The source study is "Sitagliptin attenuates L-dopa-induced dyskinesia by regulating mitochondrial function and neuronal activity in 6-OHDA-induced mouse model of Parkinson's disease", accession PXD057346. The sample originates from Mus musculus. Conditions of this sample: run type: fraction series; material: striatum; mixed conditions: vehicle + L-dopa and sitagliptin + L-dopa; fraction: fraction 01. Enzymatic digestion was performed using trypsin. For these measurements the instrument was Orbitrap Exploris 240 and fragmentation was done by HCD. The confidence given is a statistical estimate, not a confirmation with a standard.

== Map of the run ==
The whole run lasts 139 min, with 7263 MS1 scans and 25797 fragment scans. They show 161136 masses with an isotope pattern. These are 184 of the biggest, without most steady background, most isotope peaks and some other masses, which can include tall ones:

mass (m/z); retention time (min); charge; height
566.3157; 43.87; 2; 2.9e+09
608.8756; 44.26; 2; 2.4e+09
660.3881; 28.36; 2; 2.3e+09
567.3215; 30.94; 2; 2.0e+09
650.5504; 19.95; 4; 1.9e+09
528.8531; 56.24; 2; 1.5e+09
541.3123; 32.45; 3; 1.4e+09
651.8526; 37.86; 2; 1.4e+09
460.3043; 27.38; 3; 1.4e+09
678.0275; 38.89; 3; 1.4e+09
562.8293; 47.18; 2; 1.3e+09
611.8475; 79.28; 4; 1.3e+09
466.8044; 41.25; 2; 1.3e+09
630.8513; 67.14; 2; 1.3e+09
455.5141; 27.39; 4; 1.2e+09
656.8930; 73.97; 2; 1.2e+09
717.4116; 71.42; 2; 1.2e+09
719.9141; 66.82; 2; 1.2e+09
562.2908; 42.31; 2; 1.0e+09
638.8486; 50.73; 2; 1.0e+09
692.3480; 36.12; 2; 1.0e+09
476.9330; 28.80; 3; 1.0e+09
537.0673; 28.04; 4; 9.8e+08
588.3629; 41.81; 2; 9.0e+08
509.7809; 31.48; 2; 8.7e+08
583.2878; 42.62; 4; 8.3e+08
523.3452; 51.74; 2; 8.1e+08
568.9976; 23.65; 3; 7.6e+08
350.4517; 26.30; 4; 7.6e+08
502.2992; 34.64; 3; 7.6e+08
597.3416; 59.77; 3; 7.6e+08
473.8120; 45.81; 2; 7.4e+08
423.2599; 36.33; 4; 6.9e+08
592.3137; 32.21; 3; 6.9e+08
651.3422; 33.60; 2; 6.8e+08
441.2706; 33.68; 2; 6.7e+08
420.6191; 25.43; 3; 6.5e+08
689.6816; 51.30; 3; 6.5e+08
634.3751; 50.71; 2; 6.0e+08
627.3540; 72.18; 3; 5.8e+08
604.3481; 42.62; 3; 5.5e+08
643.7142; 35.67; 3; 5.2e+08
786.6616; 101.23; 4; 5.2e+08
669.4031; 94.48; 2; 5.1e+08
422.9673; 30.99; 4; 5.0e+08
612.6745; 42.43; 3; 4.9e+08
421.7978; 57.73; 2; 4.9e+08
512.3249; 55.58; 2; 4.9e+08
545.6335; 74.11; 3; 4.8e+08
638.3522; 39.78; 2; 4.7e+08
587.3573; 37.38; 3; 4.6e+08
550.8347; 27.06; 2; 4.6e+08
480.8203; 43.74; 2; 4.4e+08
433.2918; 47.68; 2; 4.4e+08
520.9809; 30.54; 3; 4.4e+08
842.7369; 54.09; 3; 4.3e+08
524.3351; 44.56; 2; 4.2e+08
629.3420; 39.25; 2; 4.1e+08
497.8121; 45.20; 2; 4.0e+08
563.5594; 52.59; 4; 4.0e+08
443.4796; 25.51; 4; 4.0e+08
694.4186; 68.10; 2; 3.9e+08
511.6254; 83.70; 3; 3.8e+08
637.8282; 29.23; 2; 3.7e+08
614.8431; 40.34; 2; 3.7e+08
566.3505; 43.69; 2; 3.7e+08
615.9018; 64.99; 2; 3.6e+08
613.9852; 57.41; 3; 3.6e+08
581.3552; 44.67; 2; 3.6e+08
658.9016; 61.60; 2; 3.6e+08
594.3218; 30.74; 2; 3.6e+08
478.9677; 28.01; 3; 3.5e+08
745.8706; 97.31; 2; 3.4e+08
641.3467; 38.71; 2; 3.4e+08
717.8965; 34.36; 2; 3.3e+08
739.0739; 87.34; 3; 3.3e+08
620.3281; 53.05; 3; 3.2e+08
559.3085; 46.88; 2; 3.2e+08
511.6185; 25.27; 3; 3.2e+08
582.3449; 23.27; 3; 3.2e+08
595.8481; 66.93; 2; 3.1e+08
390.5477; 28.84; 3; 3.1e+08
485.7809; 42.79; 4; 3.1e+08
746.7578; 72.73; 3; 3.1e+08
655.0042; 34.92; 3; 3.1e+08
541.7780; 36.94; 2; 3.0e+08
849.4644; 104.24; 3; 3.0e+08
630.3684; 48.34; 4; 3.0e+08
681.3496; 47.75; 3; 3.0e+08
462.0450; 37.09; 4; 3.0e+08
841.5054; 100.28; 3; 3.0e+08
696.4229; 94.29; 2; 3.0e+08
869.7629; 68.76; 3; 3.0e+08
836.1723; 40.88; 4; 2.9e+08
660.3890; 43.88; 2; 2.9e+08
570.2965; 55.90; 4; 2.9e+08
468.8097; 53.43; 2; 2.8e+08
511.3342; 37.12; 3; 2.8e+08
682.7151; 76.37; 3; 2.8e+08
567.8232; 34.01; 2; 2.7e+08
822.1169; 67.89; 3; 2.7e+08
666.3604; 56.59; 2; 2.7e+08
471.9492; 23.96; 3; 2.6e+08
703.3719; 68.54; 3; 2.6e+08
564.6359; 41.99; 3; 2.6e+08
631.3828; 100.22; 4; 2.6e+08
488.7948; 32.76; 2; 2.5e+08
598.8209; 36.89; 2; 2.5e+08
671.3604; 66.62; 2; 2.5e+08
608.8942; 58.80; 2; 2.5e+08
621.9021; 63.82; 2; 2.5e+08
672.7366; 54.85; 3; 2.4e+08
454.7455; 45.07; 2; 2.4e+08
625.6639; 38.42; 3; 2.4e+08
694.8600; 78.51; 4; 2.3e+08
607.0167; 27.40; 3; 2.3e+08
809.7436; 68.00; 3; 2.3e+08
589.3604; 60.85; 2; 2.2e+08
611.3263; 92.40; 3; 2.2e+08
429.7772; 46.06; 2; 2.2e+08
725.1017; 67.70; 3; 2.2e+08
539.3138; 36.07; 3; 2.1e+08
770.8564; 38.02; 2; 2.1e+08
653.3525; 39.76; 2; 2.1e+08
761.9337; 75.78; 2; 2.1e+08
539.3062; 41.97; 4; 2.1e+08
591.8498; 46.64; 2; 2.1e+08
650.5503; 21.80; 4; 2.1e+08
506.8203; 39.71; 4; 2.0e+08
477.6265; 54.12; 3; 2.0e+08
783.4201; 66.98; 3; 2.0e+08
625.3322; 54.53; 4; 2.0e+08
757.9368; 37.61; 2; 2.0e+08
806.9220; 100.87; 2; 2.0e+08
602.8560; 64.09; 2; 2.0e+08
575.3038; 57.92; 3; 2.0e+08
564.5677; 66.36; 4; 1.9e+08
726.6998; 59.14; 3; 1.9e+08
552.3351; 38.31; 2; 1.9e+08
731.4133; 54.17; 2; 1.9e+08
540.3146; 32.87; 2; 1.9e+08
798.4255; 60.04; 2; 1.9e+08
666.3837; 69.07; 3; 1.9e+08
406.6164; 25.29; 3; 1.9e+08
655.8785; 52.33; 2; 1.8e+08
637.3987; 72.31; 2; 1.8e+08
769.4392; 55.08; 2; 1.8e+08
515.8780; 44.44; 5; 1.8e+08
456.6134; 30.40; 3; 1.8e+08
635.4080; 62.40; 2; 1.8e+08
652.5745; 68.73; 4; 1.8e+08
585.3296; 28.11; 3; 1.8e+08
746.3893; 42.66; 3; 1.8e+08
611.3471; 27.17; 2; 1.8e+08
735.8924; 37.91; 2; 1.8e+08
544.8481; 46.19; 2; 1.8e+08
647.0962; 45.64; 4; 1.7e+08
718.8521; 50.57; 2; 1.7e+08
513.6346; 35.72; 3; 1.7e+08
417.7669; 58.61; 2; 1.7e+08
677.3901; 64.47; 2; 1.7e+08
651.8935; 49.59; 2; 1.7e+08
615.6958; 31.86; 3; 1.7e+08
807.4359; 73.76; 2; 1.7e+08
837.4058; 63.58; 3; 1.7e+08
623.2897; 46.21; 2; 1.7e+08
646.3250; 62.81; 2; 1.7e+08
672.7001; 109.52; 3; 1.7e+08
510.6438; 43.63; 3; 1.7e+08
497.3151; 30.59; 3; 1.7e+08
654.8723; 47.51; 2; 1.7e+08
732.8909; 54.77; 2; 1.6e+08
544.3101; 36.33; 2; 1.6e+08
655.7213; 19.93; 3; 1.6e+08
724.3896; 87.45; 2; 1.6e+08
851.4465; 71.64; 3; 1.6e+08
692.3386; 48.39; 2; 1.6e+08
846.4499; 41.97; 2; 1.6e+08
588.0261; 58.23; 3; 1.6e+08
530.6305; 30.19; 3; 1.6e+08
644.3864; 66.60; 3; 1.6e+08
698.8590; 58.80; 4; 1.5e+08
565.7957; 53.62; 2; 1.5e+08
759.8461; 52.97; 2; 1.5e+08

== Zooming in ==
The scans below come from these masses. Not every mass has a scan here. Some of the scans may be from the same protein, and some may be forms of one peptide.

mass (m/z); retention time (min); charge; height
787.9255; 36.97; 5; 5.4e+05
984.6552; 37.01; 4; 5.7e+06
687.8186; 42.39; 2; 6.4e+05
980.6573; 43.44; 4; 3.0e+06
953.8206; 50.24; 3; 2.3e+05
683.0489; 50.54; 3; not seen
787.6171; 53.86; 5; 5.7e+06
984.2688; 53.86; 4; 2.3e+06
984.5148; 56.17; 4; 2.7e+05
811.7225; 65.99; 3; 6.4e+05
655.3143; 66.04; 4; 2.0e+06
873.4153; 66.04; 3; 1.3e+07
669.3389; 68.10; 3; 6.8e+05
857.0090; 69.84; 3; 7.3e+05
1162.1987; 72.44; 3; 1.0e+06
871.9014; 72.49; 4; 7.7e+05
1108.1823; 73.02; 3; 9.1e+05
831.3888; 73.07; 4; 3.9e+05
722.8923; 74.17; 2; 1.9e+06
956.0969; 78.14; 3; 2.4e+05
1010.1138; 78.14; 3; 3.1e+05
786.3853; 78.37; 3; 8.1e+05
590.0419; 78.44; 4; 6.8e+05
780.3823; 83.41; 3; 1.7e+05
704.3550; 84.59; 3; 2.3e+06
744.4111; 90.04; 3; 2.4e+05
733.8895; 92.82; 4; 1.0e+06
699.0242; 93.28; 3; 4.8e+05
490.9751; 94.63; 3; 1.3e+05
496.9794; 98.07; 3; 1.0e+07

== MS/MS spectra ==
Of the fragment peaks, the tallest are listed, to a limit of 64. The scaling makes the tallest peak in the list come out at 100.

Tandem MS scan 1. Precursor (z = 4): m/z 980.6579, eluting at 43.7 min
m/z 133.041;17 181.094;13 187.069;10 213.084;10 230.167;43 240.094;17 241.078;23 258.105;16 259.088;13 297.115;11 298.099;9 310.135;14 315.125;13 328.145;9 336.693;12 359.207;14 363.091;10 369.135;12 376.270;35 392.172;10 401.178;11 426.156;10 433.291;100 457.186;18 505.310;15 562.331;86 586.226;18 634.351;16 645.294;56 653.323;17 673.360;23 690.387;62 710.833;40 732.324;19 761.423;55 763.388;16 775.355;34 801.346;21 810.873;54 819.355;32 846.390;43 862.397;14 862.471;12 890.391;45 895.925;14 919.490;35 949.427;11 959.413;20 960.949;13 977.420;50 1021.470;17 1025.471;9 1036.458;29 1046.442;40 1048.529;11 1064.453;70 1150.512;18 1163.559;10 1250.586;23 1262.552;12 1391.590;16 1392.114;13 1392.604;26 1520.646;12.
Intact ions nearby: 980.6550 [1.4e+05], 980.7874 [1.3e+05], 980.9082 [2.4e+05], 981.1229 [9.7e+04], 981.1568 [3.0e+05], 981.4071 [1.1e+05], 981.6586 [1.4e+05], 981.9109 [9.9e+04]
Fragment assignments:
133.041,Imm-C(cam)
187.069,int GE
230.167,cleaved tag
240.094,int EQ-H2O
241.078,int EE-H2O
258.105,int EQ
259.088,int EE
297.115,int EQG-H2O
310.135,int PTE-H2O
315.125,int EQG
328.145,int PTE
336.693,y4-H2O++
359.207,b1
363.091,int C[Carbamidomethyl]SD
376.270,y1
433.291,y2
457.186,int PTEE
562.331,y3
586.226,int PTEEE
645.294,b5
673.360,y4-NH3
690.387,y4
732.324,b6
761.423,y5
801.346,b7-H2O
819.355,b7
862.397,a8
862.471,y6
890.391,b8
919.490,y7
949.427,a9
959.413,b9-H2O
977.420,b9
1036.458,a10
1046.442,b10-H2O
1048.529,y8
1064.453,b10
1163.559,y9
1250.586,y10
1262.552,b12
1391.590,b13
1392.604,y11-H2O
Rank 1: [TMT6plex]-EGGGDSSASSPTEEEQEQGEMSAC[Carbamidomethyl]SDEGTAQEGK[TMT6plex] (confidence 0.99)

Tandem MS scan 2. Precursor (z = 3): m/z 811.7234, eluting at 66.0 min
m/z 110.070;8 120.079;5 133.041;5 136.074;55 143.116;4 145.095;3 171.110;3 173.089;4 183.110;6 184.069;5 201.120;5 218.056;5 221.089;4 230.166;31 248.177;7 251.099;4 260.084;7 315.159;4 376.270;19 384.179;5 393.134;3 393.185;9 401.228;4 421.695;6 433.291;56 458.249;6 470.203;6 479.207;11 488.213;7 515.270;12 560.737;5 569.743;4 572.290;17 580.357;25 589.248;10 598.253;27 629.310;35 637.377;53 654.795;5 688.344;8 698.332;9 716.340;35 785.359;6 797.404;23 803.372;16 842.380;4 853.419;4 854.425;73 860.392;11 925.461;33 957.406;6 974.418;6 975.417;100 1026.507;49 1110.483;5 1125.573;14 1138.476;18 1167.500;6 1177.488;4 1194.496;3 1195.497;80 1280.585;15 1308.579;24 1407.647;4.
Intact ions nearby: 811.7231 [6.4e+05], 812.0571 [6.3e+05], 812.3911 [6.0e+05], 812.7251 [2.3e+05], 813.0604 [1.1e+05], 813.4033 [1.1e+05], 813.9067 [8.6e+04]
Fragment assignments:
120.079,Imm-F
133.041,Imm-C(cam)
136.074,Imm-Y
143.116,int GL-CO
145.095,int TA-CO
171.110,int GL
173.089,int TA
183.110,int VT-H2O
201.120,int VT
218.056,int GC[Carbamidomethyl]
221.089,int YG
230.166,cleaved tag
260.084,int SGD
376.270,y1
393.134,int GDYG
401.228,b3
433.291,y2
458.249,b4
515.270,b5
572.290,b6
580.357,y3
629.310,b7
637.377,y4
688.344,a8
698.332,b8-H2O
716.340,b8
785.359,b9-H2O
797.404,y5
803.372,b9
842.380,b10-H2O
854.425,y6
860.392,b10
925.461,y7
957.406,b11-H2O
975.417,b11
1026.507,y8
1110.483,a12
1125.573,y9
1138.476,b12
1167.500,a13
1177.488,b13-H2O
1195.497,b13
1280.585,a14
1308.579,b14
1407.647,b15
Rank 1: [TMT6plex]-GGGGGGGSSGDYGLVTAGC[Carbamidomethyl]GFGK[TMT6plex] (confidence 0.99)

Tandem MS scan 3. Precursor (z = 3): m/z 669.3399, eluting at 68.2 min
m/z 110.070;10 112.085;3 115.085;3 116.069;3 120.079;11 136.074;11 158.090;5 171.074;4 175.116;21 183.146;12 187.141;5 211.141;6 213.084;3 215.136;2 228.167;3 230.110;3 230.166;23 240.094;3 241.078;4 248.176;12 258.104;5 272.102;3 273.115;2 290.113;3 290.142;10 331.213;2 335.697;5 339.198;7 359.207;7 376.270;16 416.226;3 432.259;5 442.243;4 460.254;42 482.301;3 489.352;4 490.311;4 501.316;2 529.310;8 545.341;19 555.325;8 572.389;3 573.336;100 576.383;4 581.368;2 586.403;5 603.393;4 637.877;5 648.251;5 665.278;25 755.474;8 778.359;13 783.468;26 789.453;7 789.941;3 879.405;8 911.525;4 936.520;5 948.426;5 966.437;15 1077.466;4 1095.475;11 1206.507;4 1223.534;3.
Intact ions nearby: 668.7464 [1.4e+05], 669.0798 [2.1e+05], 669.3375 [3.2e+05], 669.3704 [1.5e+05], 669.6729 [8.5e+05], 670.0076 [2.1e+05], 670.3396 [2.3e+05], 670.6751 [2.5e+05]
Fragment assignments:
112.085,Imm-R-NH3
136.074,Imm-Y
158.090,y1-NH3
175.116,y1
183.146,int IP-CO
187.141,int TI-CO
211.141,int IP
213.084,int T[Dehydrated]E
215.136,int TI
230.110,int QE-CO
230.166,cleaved tag
240.094,int QE-H2O
258.104,int QE
273.115,y2-NH3
290.142,y2
331.213,a1
339.198,int PLQ
359.207,b1
432.259,a2
442.243,b2-H2O
460.254,b2
545.341,a3
555.325,b3-H2O
573.336,b3
648.251,y5-NH3
665.278,y5
755.474,a5
778.359,y6
783.468,b5
879.405,y7
911.525,b6
948.426,y8-H2O
966.437,y8
1077.466,y9-H2O
1095.475,y9
1206.507,y10-NH3
1223.534,y10
Rank 1: [TMT6plex]-ETIPLQESTLYT[Dehydrated]EDR (confidence 0.70) or [TMT6plex]-ETIPLQESTLYTE[Dehydrated]DR (confidence 0.20)

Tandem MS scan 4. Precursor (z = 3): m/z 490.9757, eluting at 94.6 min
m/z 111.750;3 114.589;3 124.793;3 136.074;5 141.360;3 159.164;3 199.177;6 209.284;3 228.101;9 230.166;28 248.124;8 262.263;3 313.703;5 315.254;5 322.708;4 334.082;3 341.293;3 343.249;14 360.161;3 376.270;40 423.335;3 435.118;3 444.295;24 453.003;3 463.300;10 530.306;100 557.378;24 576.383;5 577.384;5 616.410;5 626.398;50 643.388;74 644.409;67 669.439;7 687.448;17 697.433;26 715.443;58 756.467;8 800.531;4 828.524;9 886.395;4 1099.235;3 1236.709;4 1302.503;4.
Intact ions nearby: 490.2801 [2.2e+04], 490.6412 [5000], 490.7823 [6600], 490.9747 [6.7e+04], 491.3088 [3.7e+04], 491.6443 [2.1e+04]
Fragment assignments:
230.166,cleaved tag
315.254,a1
343.249,b1
376.270,y1
444.295,b2
530.306,y3
557.378,b3
616.410,a4
626.398,b4-H2O
643.388,y4
644.409,b4
687.448,a5
697.433,b5-H2O
715.443,b5
756.467,y5
800.531,a6
828.524,b6
Rank 1: [TMT6plex]-LTLSALLD[Dehydrated]GK[TMT6plex] (confidence 0.70) or [TMT6plex]-LTLSALID[Dehydrated]GK[TMT6plex] (confidence 0.20)

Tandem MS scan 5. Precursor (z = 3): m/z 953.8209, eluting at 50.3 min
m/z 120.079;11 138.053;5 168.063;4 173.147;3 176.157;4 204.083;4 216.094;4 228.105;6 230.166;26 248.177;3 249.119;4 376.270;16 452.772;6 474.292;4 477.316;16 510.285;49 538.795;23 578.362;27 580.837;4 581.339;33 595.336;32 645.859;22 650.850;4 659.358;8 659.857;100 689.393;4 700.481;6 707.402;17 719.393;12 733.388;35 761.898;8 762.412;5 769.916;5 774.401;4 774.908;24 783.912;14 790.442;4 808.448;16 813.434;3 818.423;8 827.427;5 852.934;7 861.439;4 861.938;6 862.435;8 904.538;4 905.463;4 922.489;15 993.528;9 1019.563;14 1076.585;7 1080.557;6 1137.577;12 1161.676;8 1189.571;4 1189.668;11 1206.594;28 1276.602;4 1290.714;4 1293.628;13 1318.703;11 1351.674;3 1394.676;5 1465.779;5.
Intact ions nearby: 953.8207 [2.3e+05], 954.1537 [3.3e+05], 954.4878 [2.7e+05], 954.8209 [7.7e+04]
Fragment assignments:
120.079,Imm-F
216.094,int GSA
230.166,cleaved tag
376.270,y1
452.772,b4++
477.316,y2
578.362,y3
650.850,b8++
689.393,y4-H2O
707.402,y4
774.908,b10++
790.442,y5-H2O
808.448,y5
818.423,b11++
852.934,b12-H2O++
861.938,b12++
862.435,b12++ isotope
904.538,b4
905.463,y6-NH3
922.489,y6
993.528,y7
1080.557,y8
1137.577,y9
1206.594,y10-H2O
1293.628,y11-H2O
1394.676,y12-H2O
Rank 1: [TMT6plex]-TK[TMT6plex]SEN[Ammonia-loss]GLEFTSSGSANTETTK[TMT6plex] (confidence 0.70)

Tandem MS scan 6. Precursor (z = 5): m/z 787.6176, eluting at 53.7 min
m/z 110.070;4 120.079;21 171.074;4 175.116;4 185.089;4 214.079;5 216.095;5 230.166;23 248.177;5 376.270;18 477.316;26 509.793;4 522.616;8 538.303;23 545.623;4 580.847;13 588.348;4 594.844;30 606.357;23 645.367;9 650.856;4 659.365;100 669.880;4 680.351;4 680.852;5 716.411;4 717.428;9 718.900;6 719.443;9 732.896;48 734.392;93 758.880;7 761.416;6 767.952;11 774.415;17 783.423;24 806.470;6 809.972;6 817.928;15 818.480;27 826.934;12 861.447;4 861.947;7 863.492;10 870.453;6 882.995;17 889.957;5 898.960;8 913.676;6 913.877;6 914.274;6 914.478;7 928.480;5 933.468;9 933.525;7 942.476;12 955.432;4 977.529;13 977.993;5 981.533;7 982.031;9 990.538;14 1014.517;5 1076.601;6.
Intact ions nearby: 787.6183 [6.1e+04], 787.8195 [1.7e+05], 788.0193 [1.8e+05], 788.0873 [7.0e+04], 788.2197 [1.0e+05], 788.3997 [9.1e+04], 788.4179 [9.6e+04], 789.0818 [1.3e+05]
Fragment assignments:
120.079,Imm-F
216.095,int NT
230.166,cleaved tag
376.270,y1
477.316,y2
509.793,b5++
538.303,b6++
588.348,y3-H2O
594.844,b7++
606.357,y3
650.856,b8-NH3++
659.365,b8++
717.428,y9++
719.443,y4
732.896,b9++
767.952,y10++
774.415,b10-H2O++
783.423,b10++
806.470,y5
817.928,b11-H2O++
818.480,y11++
826.934,b11++
861.447,b12-H2O++
861.947,b12-NH3++
863.492,y6
870.453,b12++
882.995,y12++
889.957,b13-H2O++
898.960,b13++
933.468,b14-H2O++
933.525,y13++
942.476,b14++
977.529,y7
977.993,b15++
981.533,y14-H2O++
982.031,y14-NH3++
990.538,y14++
1076.601,y8
Rank 1: [TMT6plex]-TK[TMT6plex]SENGLEFTSSGSANTETTK[TMT6plex]VNGSLETK[TMT6plex] (confidence 0.99)

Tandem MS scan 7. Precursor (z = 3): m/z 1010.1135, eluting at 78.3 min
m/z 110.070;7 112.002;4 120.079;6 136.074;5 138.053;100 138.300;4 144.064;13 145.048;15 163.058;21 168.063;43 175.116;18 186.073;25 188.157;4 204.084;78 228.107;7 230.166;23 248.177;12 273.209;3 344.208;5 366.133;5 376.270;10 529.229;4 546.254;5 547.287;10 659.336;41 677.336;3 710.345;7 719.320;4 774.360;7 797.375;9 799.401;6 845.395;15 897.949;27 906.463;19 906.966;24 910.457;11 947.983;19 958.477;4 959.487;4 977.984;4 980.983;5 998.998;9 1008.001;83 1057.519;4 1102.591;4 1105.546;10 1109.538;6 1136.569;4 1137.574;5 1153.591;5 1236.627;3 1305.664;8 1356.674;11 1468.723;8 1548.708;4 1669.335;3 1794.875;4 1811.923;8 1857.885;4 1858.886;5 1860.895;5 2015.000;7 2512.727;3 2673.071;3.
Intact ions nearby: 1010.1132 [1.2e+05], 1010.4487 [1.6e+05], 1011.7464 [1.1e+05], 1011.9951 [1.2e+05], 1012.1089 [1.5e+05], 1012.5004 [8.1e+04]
Fragment assignments:
120.079,Imm-F
136.074,Imm-Y
138.053,ox HexNAc fragment
144.064,ox HexNAc fragment
168.063,ox HexNAc-2H2O
175.116,y1
186.073,ox HexNAc-H2O
204.084,ox HexNAc
230.166,cleaved tag
344.208,b1
366.133,ox HexHexNAc
529.229,y4-NH3
546.254,y4
659.336,y5
774.360,y6
845.395,y7
906.463,Y0++
906.966,Y0++ isotope
958.477,y8
959.487,y8 isotope
1008.001,Y1++
1105.546,y9
1109.538,Y2++
1136.569,b8-NH3
1137.574,b8-NH3 isotope
1153.591,b8
1305.664,y11
1468.723,y12
1811.923,Y0
2015.000,Y1
Rank 1: [TMT6plex]-NYSIFLADINQER plus an N-glycan near 1216 Da; its composition is open (confidence 0.90)

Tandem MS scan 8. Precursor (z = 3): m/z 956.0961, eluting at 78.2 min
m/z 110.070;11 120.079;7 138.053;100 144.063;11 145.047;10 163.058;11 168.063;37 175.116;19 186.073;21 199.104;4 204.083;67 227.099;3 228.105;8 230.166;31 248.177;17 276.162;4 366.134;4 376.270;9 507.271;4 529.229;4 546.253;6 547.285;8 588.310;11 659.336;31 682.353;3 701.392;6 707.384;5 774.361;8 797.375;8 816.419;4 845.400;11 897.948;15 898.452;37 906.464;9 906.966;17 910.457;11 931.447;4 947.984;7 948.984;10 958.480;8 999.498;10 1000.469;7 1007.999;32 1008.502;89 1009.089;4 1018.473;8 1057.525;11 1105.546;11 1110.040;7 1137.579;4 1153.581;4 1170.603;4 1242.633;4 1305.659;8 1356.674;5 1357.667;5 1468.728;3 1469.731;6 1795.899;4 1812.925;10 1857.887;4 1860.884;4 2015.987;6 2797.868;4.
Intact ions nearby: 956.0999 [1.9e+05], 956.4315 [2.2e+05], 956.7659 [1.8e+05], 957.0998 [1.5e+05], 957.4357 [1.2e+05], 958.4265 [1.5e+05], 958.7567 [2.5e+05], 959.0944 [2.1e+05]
Fragment assignments:
120.079,Imm-F
138.053,ox HexNAc fragment
144.063,ox HexNAc fragment
168.063,ox HexNAc-2H2O
175.116,y1
186.073,ox HexNAc-H2O
204.083,ox HexNAc
230.166,cleaved tag
366.134,ox HexHexNAc
507.271,b2
529.229,y4-NH3
546.253,y4
659.336,y5
707.384,b4
774.361,y6
845.400,y7
906.464,Y0++
906.966,Y0++ isotope
958.480,y8
1007.999,Y1++
1105.546,y9
1305.659,y11
1468.728,y12
Rank 1: [TMT6plex]-NYSIFLADINQER carrying about 1054 Da of N-glycan of unsettled composition (confidence 0.90)

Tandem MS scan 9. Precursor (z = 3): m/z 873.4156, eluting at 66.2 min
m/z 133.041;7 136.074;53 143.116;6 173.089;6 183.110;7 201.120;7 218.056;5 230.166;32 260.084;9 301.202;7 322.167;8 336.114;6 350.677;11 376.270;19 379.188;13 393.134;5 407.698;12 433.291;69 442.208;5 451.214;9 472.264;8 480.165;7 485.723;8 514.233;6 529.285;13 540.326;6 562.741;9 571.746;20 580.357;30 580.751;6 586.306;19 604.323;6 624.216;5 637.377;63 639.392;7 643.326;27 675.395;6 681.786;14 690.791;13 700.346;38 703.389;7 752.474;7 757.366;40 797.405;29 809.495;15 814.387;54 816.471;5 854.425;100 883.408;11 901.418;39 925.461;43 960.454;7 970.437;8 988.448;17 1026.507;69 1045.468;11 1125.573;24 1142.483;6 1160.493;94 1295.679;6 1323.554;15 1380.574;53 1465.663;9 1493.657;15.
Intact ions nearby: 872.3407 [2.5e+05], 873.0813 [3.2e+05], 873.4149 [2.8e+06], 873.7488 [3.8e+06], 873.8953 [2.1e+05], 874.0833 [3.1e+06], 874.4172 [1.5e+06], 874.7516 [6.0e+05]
Relative to scan 2, this peptide measures about 185.08 Da heavier. Recurring here: that scan's y2, y3, y4, y5, y6, y7, y8 and y9. Moved by the same mass: scan 2's b3 to 586.306 (b6 here), b4 to 643.326 (b7 here), b5 to 700.346 (b8 here), b6 to 757.366 (b9 here), b7 to 814.387 (b10 here).
Fragment assignments:
133.041,Imm-C(cam)
136.074,Imm-Y
173.089,int TA
183.110,int VT-H2O
201.120,int VT
218.056,int GC[Carbamidomethyl]
230.166,cleaved tag
260.084,int SGD
301.202,b1
336.114,int GDY
376.270,y1
393.134,int GDYG
433.291,y2
472.264,b4
529.285,b5
580.357,y3
586.306,b6
637.377,y4
643.326,b7
700.346,b8
757.366,b9
797.405,y5
814.387,b10
854.425,y6
883.408,b11-H2O
901.418,b11
925.461,y7
960.454,a12
970.437,b12-H2O
988.448,b12
1026.507,y8
1045.468,b13
1125.573,y9
1142.483,b14-H2O
1160.493,b14
1295.679,y11
1323.554,b15
1380.574,b16
1465.663,a17
1493.657,b17
Rank 1: [TMT6plex]-AGGGGGGGGGSSGDYGLVTAGC[Carbamidomethyl]GFGK[TMT6plex] (confidence 0.99)

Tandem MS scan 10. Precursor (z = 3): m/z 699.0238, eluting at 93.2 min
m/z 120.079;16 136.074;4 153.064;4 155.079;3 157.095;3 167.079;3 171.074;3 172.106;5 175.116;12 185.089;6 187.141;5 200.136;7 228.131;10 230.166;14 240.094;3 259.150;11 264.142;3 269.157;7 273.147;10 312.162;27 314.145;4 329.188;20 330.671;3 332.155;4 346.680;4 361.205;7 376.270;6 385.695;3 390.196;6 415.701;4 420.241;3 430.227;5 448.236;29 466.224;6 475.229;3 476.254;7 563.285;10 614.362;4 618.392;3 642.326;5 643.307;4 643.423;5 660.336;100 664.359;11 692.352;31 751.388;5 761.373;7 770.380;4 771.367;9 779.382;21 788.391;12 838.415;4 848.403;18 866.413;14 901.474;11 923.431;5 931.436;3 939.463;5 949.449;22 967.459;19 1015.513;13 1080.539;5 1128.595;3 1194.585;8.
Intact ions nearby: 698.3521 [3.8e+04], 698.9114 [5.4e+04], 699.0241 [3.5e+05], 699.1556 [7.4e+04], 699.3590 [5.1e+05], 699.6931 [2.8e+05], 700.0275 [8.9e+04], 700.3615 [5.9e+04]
Fragment assignments:
120.079,Imm-F
155.079,int PG
157.095,int SP-CO
167.079,int SP-H2O
175.116,y1
185.089,int SP
200.136,int LN-CO
228.131,int LN
230.166,cleaved tag
312.162,y3-NH3
314.145,int SPF-H2O
329.188,y3
330.671,y6++
332.155,int SPF
361.205,b1
385.695,y7-H2O++
420.241,a2
430.227,b2-H2O
448.236,b2
476.254,y4
563.285,y5
642.326,y6-H2O
643.307,y6-NH3
660.336,y6
664.359,a4
692.352,b4
751.388,a5
761.373,b5-H2O
770.380,y7-H2O
771.367,y7-NH3
779.382,b5
788.391,y7
838.415,a6
848.403,b6-H2O
866.413,b6
901.474,y8
939.463,a7
949.449,b7-H2O
967.459,b7
1015.513,y9
1080.539,b8
1128.595,y10
1194.585,b9
Rank 1: [TMT6plex]-MSPFSSTLNLQPSFPGR (confidence 0.99)

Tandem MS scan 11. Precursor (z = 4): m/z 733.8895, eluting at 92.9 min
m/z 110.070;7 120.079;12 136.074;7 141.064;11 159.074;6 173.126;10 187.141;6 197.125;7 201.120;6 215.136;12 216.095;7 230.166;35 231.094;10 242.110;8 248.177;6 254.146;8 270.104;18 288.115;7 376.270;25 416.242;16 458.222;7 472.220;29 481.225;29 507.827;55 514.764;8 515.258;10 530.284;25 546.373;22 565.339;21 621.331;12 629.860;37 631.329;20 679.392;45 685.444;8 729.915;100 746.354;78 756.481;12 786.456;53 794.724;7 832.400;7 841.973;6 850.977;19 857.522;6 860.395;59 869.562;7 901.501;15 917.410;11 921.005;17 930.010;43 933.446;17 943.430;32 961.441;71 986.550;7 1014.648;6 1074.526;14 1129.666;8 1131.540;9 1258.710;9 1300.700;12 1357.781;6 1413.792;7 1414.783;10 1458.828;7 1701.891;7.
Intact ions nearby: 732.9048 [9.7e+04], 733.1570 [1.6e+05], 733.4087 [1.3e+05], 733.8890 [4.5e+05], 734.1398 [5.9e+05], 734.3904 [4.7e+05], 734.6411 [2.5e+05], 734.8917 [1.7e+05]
Fragment assignments:
141.064,int GT-H2O
159.074,int GT
173.126,int TV-CO
187.141,int TL-CO
197.125,int TL-H2O
201.120,int TV
215.136,int TL
216.095,int NT
230.166,cleaved tag
231.094,int TE
270.104,int GTE-H2O
288.115,int GTE
376.270,y1
416.242,b1
507.827,y7++
530.284,b2
546.373,y3
565.339,y8++
629.860,y9++
631.329,b3
679.392,y10++
685.444,y4-NH3
729.915,y11++
746.354,b4
756.481,y5-NH3
786.456,y12++
832.400,a5
841.973,y13-H2O++
850.977,y13++
860.395,b5
869.562,y6-NH3
901.501,y14++
921.005,y15-H2O++
930.010,y15++
933.446,a6
943.430,b6-H2O
961.441,b6
986.550,y16++
1014.648,y7
1074.526,b7
1129.666,y8
1131.540,b8
1258.710,y9
1357.781,y10
1458.828,y11
Rank 1: [TMT6plex]-WNTDNTLGTEITVEDQLARGLK[TMT6plex] (confidence 0.99)

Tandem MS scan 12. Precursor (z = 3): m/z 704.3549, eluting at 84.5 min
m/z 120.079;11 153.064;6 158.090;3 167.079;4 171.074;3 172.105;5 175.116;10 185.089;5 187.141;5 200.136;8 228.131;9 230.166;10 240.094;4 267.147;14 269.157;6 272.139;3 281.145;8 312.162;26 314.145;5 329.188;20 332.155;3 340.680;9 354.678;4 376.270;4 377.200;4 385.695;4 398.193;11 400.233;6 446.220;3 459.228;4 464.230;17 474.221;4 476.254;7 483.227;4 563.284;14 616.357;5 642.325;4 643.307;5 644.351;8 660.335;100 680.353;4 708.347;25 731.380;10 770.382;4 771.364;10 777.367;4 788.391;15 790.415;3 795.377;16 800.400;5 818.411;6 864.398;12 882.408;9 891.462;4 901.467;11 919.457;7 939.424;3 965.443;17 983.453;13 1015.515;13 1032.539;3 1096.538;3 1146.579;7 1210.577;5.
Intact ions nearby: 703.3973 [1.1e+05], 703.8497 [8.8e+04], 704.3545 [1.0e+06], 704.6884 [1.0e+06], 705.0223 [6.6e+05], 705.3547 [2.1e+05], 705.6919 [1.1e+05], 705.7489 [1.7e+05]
Relative to scan 10, this peptide measures about 15.99 Da heavier. The peaks in common include that scan's y1, y3, y4, y5, y6, y7, y8 and y9. Shifted by that mass: that scan's b1 to 377.200, b2 to 464.230, b4 to 708.347, b5 to 795.377, b6 to 882.408.
Fragment assignments:
120.079,Imm-F
158.090,y1-NH3
167.079,int SP-H2O
175.116,y1
185.089,int SP
200.136,int LN-CO
228.131,int LN
230.166,cleaved tag
312.162,y3-NH3
314.145,int SPF-H2O
329.188,y3
332.155,int SPF
377.200,b1
385.695,y7-H2O++
400.233,b2-CH4SO
446.220,b2-H2O
459.228,y4-NH3
464.230,b2
476.254,y4
563.284,y5
642.325,y6-H2O
643.307,y6-NH3
644.351,b4-CH4SO
660.335,y6
680.353,a4
708.347,b4
731.380,b5-CH4SO
770.382,y7-H2O
771.364,y7-NH3
777.367,b5-H2O
788.391,y7
795.377,b5
818.411,b6-CH4SO
864.398,b6-H2O
882.408,b6
901.467,y8
919.457,b7-CH4SO
965.443,b7-H2O
983.453,b7
1015.515,y9
1032.539,b8-CH4SO
1096.538,b8
1146.579,b9-CH4SO
1210.577,b9
Rank 1: [TMT6plex]-M[Oxidation]SPFSSTLNLQPSFPGR (confidence 0.99)

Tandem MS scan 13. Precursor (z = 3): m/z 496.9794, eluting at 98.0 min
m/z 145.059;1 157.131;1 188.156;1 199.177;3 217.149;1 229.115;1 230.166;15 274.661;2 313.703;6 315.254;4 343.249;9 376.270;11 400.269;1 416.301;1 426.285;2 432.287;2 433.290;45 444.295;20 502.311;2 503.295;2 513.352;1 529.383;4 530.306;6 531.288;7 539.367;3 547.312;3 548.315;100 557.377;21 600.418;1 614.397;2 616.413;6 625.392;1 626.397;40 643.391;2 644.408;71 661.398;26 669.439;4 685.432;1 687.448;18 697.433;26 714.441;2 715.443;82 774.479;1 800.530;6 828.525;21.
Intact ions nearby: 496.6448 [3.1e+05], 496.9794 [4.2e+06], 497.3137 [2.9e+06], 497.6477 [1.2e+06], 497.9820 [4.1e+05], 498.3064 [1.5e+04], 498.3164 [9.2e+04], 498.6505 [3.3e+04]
Fragment assignments:
217.149,y2++
229.115,int LD
230.166,cleaved tag
274.661,y3++
315.254,a1
343.249,b1
376.270,y1
416.301,a2
426.285,b2-H2O
433.290,y2
444.295,b2
529.383,a3
530.306,y3-H2O
531.288,y3-NH3
539.367,b3-H2O
548.315,y3
557.377,b3
616.413,a4
626.397,b4-H2O
643.391,y4-H2O
644.408,b4
661.398,y4
687.448,a5
697.433,b5-H2O
715.443,b5
774.479,y5
800.530,a6
828.525,b6
Rank 1: [TMT6plex]-LTLSALLDGK[TMT6plex] (confidence 0.60) or [TMT6plex]-LTLSALIDGK[TMT6plex] (confidence 0.35)

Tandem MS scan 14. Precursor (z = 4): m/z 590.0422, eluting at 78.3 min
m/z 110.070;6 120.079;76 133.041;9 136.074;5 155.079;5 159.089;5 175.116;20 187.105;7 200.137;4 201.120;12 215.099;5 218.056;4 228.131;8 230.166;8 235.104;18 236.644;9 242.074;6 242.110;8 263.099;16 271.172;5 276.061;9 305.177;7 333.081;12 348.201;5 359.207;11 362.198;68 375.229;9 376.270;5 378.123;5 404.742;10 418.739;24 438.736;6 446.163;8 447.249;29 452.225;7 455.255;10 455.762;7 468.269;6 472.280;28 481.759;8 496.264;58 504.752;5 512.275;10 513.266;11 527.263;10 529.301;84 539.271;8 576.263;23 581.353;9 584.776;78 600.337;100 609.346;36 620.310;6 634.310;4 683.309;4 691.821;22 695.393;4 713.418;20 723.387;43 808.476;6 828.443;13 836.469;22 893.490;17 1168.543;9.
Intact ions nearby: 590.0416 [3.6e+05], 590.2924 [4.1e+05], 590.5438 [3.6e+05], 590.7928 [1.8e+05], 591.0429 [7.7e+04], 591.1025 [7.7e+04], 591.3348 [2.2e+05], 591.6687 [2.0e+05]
Fragment assignments:
110.070,Imm-H
120.079,Imm-F
133.041,Imm-C(cam)
155.079,int GP
175.116,y1
187.105,int DV-CO
201.120,int SI
215.099,int DV
218.056,int GC[Carbamidomethyl]
228.131,y4-NH3++
230.166,cleaved tag
235.104,int DF-CO
236.644,y4++
242.110,int GPS
263.099,int DF
271.172,y2-NH3
276.061,int C[Carbamidomethyl]D
305.177,b3++
333.081,int GC[Carbamidomethyl]D
359.207,b1
362.198,b4++
375.229,y3
378.123,int DFD
418.739,b5++
438.736,b6-NH3++
446.163,int LGC[Carbamidomethyl]D
447.249,b6++
455.255,y4-NH3
468.269,a2
472.280,y4
496.264,b2
512.275,y5-NH3
527.263,b7++
529.301,y5
576.263,b8-NH3++
581.353,a3
584.776,b8++
600.337,y6
609.346,b3
634.310,b9++
683.309,b10-NH3++
691.821,b10++
695.393,a4
713.418,y7
723.387,b4
808.476,a5
828.443,y8
836.469,b5
893.490,b6
1168.543,b8
Rank 1: [TMT6plex]-EHINLGC[Carbamidomethyl]DVDFDIAGPSIR (confidence 0.99)

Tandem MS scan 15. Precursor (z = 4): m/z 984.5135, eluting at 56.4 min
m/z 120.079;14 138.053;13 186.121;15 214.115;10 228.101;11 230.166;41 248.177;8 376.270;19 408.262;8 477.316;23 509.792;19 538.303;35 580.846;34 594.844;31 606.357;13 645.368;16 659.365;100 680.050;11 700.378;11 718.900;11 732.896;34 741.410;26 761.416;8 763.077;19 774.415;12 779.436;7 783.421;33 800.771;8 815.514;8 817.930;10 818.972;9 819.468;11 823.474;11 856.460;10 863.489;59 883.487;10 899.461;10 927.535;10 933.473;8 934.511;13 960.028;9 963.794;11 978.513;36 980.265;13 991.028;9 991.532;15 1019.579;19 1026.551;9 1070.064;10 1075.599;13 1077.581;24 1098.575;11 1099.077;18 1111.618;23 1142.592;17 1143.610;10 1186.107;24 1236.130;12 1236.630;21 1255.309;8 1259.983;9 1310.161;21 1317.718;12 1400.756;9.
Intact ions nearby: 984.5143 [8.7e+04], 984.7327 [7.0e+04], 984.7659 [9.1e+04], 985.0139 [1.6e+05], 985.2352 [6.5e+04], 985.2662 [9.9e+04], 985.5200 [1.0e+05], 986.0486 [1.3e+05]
Compared with scan 6, the neutral mass is about 0.97 Da heavier. Recurring here: that scan's b7++, b8++, b9++, b10++, y1, y2, y3 and y6. Shifted by that mass, divided by the ion's charge: that scan's y7 to 978.513, y8 to 1077.581, y11++ to 818.972, y12++ to 883.487, y14++ to 991.028.
Fragment assignments:
120.079,Imm-F
230.166,cleaved tag
376.270,y1
477.316,y2
509.792,b5++
538.303,b6++
594.844,b7++
606.357,y3
659.365,b8++
732.896,b9++
774.415,b10-H2O++
783.421,b10++
817.930,b11-H2O++
818.972,y11++
819.468,y11++ isotope
863.489,y6
883.487,y12++
933.473,b14-H2O++
978.513,y7
980.265,precursor-NH3++++
991.028,y14++
991.532,y14++ isotope
1026.551,y15++
1070.064,y16++
1075.599,b6
1077.581,y8
1098.575,y17++
1099.077,y17++ isotope
1236.130,y20++
1236.630,y20++ isotope
1317.718,b8
Rank 1: [TMT6plex]-TK[TMT6plex]SENGLEFTSSGSANTETTK[TMT6plex]VN[Deamidated]GSLETK[TMT6plex] (confidence 0.99)

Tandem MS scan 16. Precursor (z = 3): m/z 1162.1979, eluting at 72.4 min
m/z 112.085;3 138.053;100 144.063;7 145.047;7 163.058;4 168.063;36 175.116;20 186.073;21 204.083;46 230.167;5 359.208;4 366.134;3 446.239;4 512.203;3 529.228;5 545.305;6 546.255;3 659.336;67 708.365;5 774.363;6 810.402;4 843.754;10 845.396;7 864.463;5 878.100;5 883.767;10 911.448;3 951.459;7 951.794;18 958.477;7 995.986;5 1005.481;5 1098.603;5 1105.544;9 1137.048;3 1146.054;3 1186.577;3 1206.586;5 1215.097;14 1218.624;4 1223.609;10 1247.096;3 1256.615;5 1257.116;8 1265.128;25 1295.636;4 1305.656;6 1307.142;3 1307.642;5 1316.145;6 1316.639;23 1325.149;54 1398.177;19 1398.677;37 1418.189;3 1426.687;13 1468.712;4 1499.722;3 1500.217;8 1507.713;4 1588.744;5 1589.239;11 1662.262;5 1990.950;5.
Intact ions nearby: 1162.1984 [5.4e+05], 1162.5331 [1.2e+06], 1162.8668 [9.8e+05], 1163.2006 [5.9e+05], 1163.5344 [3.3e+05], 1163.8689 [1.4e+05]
Fragment assignments:
112.085,Imm-R-NH3
138.053,ox HexNAc fragment
144.063,ox HexNAc fragment
168.063,ox HexNAc-2H2O
175.116,y1
186.073,ox HexNAc-H2O
204.083,ox HexNAc
230.167,cleaved tag
359.208,b1
366.134,ox HexHexNAc
446.239,b2
529.228,y4-NH3
545.305,b3
546.255,y4
659.336,y5
708.365,b4
774.363,y6
845.396,y7
864.463,b5
883.767,Y1+++
951.459,Y2+++
951.794,Y2+++ isotope
958.477,y8
1005.481,Y3+++
1105.544,y9
1218.624,y10
1223.609,Y0++
1305.656,y11
1325.149,Y1++
1398.177,Y1+Fuc++
1398.677,Y1+Fuc++ isotope
1426.687,Y2++
1499.722,Y2+Fuc++
1500.217,Y2+Fuc++ isotope
1507.713,Y3++
1588.744,Y4++
1589.239,Y4++ isotope
Rank 1: [TMT6plex]-ESVYRNYSIFLADINQER plus an N-glycan near 1038 Da; its composition is open (confidence 0.90)

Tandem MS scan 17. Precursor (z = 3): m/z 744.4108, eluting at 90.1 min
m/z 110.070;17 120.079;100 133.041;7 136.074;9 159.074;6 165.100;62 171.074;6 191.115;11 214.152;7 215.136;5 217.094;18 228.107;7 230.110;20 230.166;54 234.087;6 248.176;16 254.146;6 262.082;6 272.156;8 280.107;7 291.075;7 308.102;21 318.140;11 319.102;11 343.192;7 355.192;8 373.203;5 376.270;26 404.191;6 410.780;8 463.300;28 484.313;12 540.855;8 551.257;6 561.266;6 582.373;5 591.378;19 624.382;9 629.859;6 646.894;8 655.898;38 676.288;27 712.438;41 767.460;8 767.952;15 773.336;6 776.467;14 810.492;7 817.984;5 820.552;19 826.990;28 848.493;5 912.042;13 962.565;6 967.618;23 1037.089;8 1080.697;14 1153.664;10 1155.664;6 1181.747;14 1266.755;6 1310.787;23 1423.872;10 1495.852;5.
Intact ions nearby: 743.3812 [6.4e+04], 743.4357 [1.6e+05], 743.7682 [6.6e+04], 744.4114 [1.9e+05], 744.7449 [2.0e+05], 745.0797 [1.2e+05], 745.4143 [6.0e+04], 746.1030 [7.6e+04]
Fragment assignments: -
Rank 1: unknown

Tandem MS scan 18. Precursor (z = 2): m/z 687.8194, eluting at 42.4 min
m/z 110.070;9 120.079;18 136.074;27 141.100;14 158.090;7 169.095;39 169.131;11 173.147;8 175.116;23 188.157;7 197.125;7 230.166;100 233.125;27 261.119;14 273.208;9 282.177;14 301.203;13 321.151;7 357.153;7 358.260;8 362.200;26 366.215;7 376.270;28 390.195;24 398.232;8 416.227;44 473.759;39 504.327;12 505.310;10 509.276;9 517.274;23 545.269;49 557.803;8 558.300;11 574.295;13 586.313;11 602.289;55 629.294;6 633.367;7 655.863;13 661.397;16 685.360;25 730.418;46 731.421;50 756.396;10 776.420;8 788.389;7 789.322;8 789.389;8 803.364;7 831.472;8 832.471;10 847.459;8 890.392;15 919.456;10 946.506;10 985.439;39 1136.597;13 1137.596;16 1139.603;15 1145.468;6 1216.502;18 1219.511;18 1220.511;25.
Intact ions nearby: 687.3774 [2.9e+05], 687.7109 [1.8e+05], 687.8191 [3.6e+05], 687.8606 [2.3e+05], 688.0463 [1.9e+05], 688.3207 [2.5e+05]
Fragment assignments:
120.079,Imm-F
136.074,Imm-Y
158.090,y1-NH3
175.116,y1
230.166,cleaved tag
321.151,y2-NH3
362.200,a1
390.195,b1
586.313,b3
629.294,y5
789.322,y6
803.364,b5
890.392,b6
985.439,y8
Rank 1: [TMT6plex]-C[Carbamidomethyl]PVC[Carbamidomethyl]GSFYR (confidence 0.99)
Probably co-isolated: [TMT6plex]-EK[TMT6plex]DDAPVADGVEK[TMT6plex] (3+, m/z 687.38): y1 376.270, y2 505.310, y4 661.397, y5 776.420, y6 847.459, b4 946.506

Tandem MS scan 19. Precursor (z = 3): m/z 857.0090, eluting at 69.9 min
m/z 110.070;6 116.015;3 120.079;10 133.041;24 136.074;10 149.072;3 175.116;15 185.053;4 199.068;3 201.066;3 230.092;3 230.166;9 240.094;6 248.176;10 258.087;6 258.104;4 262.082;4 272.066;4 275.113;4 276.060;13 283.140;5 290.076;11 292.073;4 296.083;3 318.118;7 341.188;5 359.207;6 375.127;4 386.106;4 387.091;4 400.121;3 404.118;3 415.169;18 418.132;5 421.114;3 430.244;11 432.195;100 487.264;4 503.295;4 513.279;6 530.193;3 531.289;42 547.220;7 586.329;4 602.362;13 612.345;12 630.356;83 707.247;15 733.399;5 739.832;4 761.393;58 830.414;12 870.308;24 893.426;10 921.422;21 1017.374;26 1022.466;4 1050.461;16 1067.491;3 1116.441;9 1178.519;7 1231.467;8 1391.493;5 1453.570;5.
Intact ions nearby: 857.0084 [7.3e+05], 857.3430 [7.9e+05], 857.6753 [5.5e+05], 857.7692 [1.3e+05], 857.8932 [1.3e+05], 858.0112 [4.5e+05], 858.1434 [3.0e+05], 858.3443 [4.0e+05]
Fragment assignments:
120.079,Imm-F
133.041,Imm-C(cam)
136.074,Imm-Y
175.116,y1
230.092,int PC[Carbamidomethyl]-CO
230.166,cleaved tag
240.094,int EQ-H2O
258.087,int PC[Carbamidomethyl]
258.104,int EQ
262.082,int C[Carbamidomethyl]E-CO
272.066,int C[Carbamidomethyl]E-H2O
276.060,int C[Carbamidomethyl]D
290.076,int C[Carbamidomethyl]E
292.073,int MC[Carbamidomethyl]
318.118,y2-NH3
359.207,b1
375.127,int C[Carbamidomethyl]DV
400.121,int C[Carbamidomethyl]EQ-H2O
404.118,int QC[Carbamidomethyl]D
415.169,y3-NH3
418.132,int C[Carbamidomethyl]EQ
421.114,int MC[Carbamidomethyl]E
430.244,b2
432.195,y3
503.295,a3
513.279,b3-H2O
530.193,y4-NH3
531.289,b3
547.220,y4
602.362,a4
612.345,b4-H2O
630.356,b4
707.247,y5
733.399,a5
761.393,b5
870.308,y6
893.426,a6
921.422,b6
1017.374,y7
1022.466,a7
1050.461,b7
1116.441,y8
1178.519,b8
1231.467,y9
1391.493,y10
1453.570,b10
Rank 1: [TMT6plex]-EATVMC[Carbamidomethyl]EQC[Carbamidomethyl]DVFYC[Carbamidomethyl]DPC[Carbamidomethyl]R (confidence 0.99)

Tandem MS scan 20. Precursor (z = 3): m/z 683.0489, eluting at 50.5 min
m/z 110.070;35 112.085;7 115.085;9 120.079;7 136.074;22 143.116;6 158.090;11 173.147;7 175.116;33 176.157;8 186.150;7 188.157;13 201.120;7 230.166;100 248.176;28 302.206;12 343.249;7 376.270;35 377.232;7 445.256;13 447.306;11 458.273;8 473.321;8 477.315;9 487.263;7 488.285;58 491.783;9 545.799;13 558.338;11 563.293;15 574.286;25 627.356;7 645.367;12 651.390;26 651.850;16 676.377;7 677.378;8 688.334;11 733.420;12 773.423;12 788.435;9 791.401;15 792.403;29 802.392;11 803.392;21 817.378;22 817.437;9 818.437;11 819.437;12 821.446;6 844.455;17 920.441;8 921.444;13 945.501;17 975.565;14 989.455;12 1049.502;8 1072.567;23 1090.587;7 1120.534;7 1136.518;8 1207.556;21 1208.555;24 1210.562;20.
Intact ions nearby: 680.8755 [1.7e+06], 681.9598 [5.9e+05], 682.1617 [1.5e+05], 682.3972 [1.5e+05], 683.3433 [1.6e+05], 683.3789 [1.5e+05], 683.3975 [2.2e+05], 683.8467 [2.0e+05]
Fragment assignments:
112.085,Imm-R-NH3
230.166,cleaved tag
302.206,y3++
376.270,y1
445.256,b2
447.306,y2
488.285,y7++
545.799,y8++
558.338,b3
627.356,b4-H2O
645.367,b4
773.423,b5
788.435,y5-NH3
792.403,b13-NH3++
844.455,b6
975.565,y7
1072.567,b8
1090.587,y8
Rank 1: [TMT6plex]-SQLSQALN[Deamidated]GLSDRAK[TMT6plex] (confidence 0.99)

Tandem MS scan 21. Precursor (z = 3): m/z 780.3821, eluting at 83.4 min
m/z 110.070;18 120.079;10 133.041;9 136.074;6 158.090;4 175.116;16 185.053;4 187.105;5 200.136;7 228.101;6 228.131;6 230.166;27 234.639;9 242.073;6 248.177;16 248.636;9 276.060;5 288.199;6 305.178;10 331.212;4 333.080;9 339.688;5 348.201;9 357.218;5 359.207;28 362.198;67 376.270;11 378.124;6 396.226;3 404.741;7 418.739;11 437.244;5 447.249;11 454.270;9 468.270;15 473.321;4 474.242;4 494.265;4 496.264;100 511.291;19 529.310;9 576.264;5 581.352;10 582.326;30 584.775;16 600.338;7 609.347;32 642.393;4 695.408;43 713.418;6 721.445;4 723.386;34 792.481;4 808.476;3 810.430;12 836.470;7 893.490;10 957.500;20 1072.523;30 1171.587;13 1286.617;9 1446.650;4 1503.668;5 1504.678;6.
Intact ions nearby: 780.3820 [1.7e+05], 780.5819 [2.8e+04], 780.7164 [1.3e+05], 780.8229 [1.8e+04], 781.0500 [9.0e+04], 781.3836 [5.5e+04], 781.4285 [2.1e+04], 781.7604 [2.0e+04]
Fragment assignments: -
Rank 1: not identified

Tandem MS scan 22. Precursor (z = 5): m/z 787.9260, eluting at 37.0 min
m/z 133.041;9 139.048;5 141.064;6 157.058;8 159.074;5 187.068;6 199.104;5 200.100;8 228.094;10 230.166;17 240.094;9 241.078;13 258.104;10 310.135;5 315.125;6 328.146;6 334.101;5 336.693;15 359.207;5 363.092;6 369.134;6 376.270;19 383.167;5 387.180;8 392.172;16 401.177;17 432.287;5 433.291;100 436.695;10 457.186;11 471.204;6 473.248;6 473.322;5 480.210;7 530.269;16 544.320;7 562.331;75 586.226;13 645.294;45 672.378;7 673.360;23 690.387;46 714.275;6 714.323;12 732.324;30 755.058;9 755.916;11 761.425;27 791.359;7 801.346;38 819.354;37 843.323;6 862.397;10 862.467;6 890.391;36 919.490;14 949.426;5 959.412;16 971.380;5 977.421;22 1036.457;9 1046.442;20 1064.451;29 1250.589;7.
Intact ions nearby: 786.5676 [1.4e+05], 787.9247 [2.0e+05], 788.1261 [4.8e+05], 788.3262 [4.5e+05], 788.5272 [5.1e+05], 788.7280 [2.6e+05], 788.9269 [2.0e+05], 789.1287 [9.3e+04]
Against scan 1, the neutral mass is about 15.99 Da heavier. Recurring here: that scan's y1, y2, y3, y4, y5, y6, y7 and y10.
Fragment assignments:
133.041,Imm-C(cam)
141.064,int SA-H2O
159.074,int SA
187.068,int GE
199.104,int PT
200.100,int AQ
230.166,cleaved tag
240.094,int EQ-H2O
258.104,int EQ
310.135,int PTE-H2O
315.125,int EQG
328.146,int PTE
334.101,int GEM[Oxidation]
336.693,y4-H2O++
359.207,b1
363.092,int C[Carbamidomethyl]SD
376.270,y1
433.291,y2
457.186,int PTEE
473.248,b3
530.269,b4
544.320,y3-H2O
562.331,y3
586.226,int PTEEE
645.294,b5
672.378,y4-H2O
673.360,y4-NH3
690.387,y4
732.324,b6
761.425,y5
791.359,a7
801.346,b7-H2O
819.354,b7
862.397,a8
862.467,y6
890.391,b8
919.490,y7
949.426,a9
959.412,b9-H2O
977.421,b9
1036.457,a10
1046.442,b10-H2O
1064.451,b10
1250.589,y10
Rank 1: [TMT6plex]-EGGGDSSASSPTEEEQEQGEM[Oxidation]SAC[Carbamidomethyl]SDEGTAQEGK[TMT6plex] (confidence 0.98)

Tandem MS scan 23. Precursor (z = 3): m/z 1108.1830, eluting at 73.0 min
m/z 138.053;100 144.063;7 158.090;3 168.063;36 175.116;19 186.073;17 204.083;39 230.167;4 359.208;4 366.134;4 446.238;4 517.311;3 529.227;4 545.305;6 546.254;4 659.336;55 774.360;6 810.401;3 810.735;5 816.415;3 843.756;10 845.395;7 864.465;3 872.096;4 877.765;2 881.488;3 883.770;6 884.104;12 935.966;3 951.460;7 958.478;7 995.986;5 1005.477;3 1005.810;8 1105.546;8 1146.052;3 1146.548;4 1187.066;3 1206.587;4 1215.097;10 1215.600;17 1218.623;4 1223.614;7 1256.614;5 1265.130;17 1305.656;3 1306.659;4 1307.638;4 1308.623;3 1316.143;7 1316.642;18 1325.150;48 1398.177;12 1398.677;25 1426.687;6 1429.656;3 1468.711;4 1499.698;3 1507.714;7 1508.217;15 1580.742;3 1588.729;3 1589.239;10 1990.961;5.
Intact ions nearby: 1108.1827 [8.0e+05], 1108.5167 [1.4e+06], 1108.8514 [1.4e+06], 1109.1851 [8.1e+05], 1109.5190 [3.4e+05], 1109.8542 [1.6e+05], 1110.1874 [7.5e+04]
Fragment assignments:
138.053,ox HexNAc fragment
144.063,ox HexNAc fragment
158.090,y1-NH3
168.063,ox HexNAc-2H2O
175.116,y1
186.073,ox HexNAc-H2O
204.083,ox HexNAc
230.167,cleaved tag
359.208,b1
366.134,ox HexHexNAc
446.238,b2
517.311,a3
529.227,y4-NH3
545.305,b3
546.254,y4
659.336,y5
774.360,y6
845.395,y7
864.465,b5
883.770,Y1+++
884.104,Y1+++ isotope
951.460,y15++
958.478,y8
1005.477,Y3+++
1005.810,Y3+++ isotope
1105.546,y9
1223.614,Y0++
1305.656,y11
1306.659,y11 isotope
1325.150,Y1++
1398.177,Y1+Fuc++
1398.677,Y1+Fuc++ isotope
1426.687,Y2++
1507.714,Y3++
1508.217,Y3++ isotope
Rank 1: [TMT6plex]-ESVYRNYSIFLADINQER plus an N-glycan near 876 Da; its composition is open (confidence 0.90)

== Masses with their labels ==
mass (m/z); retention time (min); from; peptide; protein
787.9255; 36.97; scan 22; [TMT6plex]-EGGGDSSASSPTEEEQEQGEM[Oxidation]SAC[Carbamidomethyl]SDEGTAQEGK[TMT6plex]; Marcksl1
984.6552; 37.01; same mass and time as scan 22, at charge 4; [TMT6plex]-EGGGDSSASSPTEEEQEQGEM[Oxidation]SAC[Carbamidomethyl]SDEGTAQEGK[TMT6plex]; Marcksl1
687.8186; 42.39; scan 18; [TMT6plex]-C[Carbamidomethyl]PVC[Carbamidomethyl]GSFYR; Trim9
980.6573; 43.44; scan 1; [TMT6plex]-EGGGDSSASSPTEEEQEQGEMSAC[Carbamidomethyl]SDEGTAQEGK[TMT6plex]; Marcksl1
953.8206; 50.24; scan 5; [TMT6plex]-TK[TMT6plex]SEN[Ammonia-loss]GLEFTSSGSANTETTK[TMT6plex] (uncertain); Vdac1, if the peptide is right
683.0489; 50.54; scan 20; [TMT6plex]-SQLSQALN[Deamidated]GLSDRAK[TMT6plex]; Trim9
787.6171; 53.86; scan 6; [TMT6plex]-TK[TMT6plex]SENGLEFTSSGSANTETTK[TMT6plex]VNGSLETK[TMT6plex]; Vdac1
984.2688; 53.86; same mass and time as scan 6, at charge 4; [TMT6plex]-TK[TMT6plex]SENGLEFTSSGSANTETTK[TMT6plex]VNGSLETK[TMT6plex]; Vdac1
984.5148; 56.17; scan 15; [TMT6plex]-TK[TMT6plex]SENGLEFTSSGSANTETTK[TMT6plex]VN[Deamidated]GSLETK[TMT6plex]; Vdac1
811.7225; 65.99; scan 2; [TMT6plex]-GGGGGGGSSGDYGLVTAGC[Carbamidomethyl]GFGK[TMT6plex]; Pptc7
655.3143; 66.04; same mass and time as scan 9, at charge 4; [TMT6plex]-AGGGGGGGGGSSGDYGLVTAGC[Carbamidomethyl]GFGK[TMT6plex]; Pptc7
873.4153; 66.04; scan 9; [TMT6plex]-AGGGGGGGGGSSGDYGLVTAGC[Carbamidomethyl]GFGK[TMT6plex]; Pptc7
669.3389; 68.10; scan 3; [TMT6plex]-ETIPLQESTLYT[Dehydrated]EDR (site uncertain); Ppt1
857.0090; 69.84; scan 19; [TMT6plex]-EATVMC[Carbamidomethyl]EQC[Carbamidomethyl]DVFYC[Carbamidomethyl]DPC[Carbamidomethyl]R; Trim9
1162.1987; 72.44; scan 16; [TMT6plex]-ESVYRNYSIFLADINQER plus an N-glycan near 1038 Da; its composition is open; Ppt1
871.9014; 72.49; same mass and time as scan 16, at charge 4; [TMT6plex]-ESVYRNYSIFLADINQER with an N-glycan of about 1038 Da, composition not settled; Ppt1
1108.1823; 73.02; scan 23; [TMT6plex]-ESVYRNYSIFLADINQER, glycosylated (about 876 Da of glycan, composition uncertain); Ppt1
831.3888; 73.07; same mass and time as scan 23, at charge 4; [TMT6plex]-ESVYRNYSIFLADINQER with an N-glycan of about 876 Da, composition not settled; Ppt1
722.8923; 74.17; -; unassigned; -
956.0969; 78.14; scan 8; [TMT6plex]-NYSIFLADINQER plus an N-glycan near 1054 Da; its composition is open; Ppt1
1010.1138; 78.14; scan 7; [TMT6plex]-NYSIFLADINQER, glycosylated (about 1216 Da of glycan, composition uncertain); Ppt1
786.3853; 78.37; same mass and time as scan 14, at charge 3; [TMT6plex]-EHINLGC[Carbamidomethyl]DVDFDIAGPSIR; Vdac1
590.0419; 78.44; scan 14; [TMT6plex]-EHINLGC[Carbamidomethyl]DVDFDIAGPSIR; Vdac1
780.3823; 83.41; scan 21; unassigned; -
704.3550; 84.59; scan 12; [TMT6plex]-M[Oxidation]SPFSSTLNLQPSFPGR; Trim9
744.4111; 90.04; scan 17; unassigned; -
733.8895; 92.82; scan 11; [TMT6plex]-WNTDNTLGTEITVEDQLARGLK[TMT6plex]; Vdac1
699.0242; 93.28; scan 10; [TMT6plex]-MSPFSSTLNLQPSFPGR; Trim9
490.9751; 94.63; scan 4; [TMT6plex]-LTLSALLD[Dehydrated]GK[TMT6plex] (I or L uncertain); Vdac1 (or a close relative)
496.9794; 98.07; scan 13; [TMT6plex]-LTLSALLDGK[TMT6plex] (I or L uncertain); Vdac1 (or a close relative)

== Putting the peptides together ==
- Scans 2 and 9: 2 peptides of Protein phosphatase PTC7 homolog (Pptc7, Q6NVE9). These scans cover residues 26-51 of its 310 residues.
- Scans 3, 7, 8, 16 and 23: 3 peptides of Palmitoyl-protein thioesterase 1 (Ppt1, O88531). These scans cover residues 192-209 and 254-268 of its 306 residues.
- Scans 4, 6, 11, 13, 14 and 15: 4 peptides of Non-selective voltage-gated ion channel VDAC1 (Vdac1, Q60932). These scans cover residues 46-74, 88-109, 134-152 and 270-279 of its 296 residues. 1 of the peptides could also come from a close relative. Scan 5 may belong here too.
- Scans 10, 12, 18, 19 and 20: 4 peptides of E3 ubiquitin-protein ligase TRIM9 (Trim9, Q8C7M3). These scans cover residues 10-18, 177-194, 275-289 and 568-584 of its 817 residues.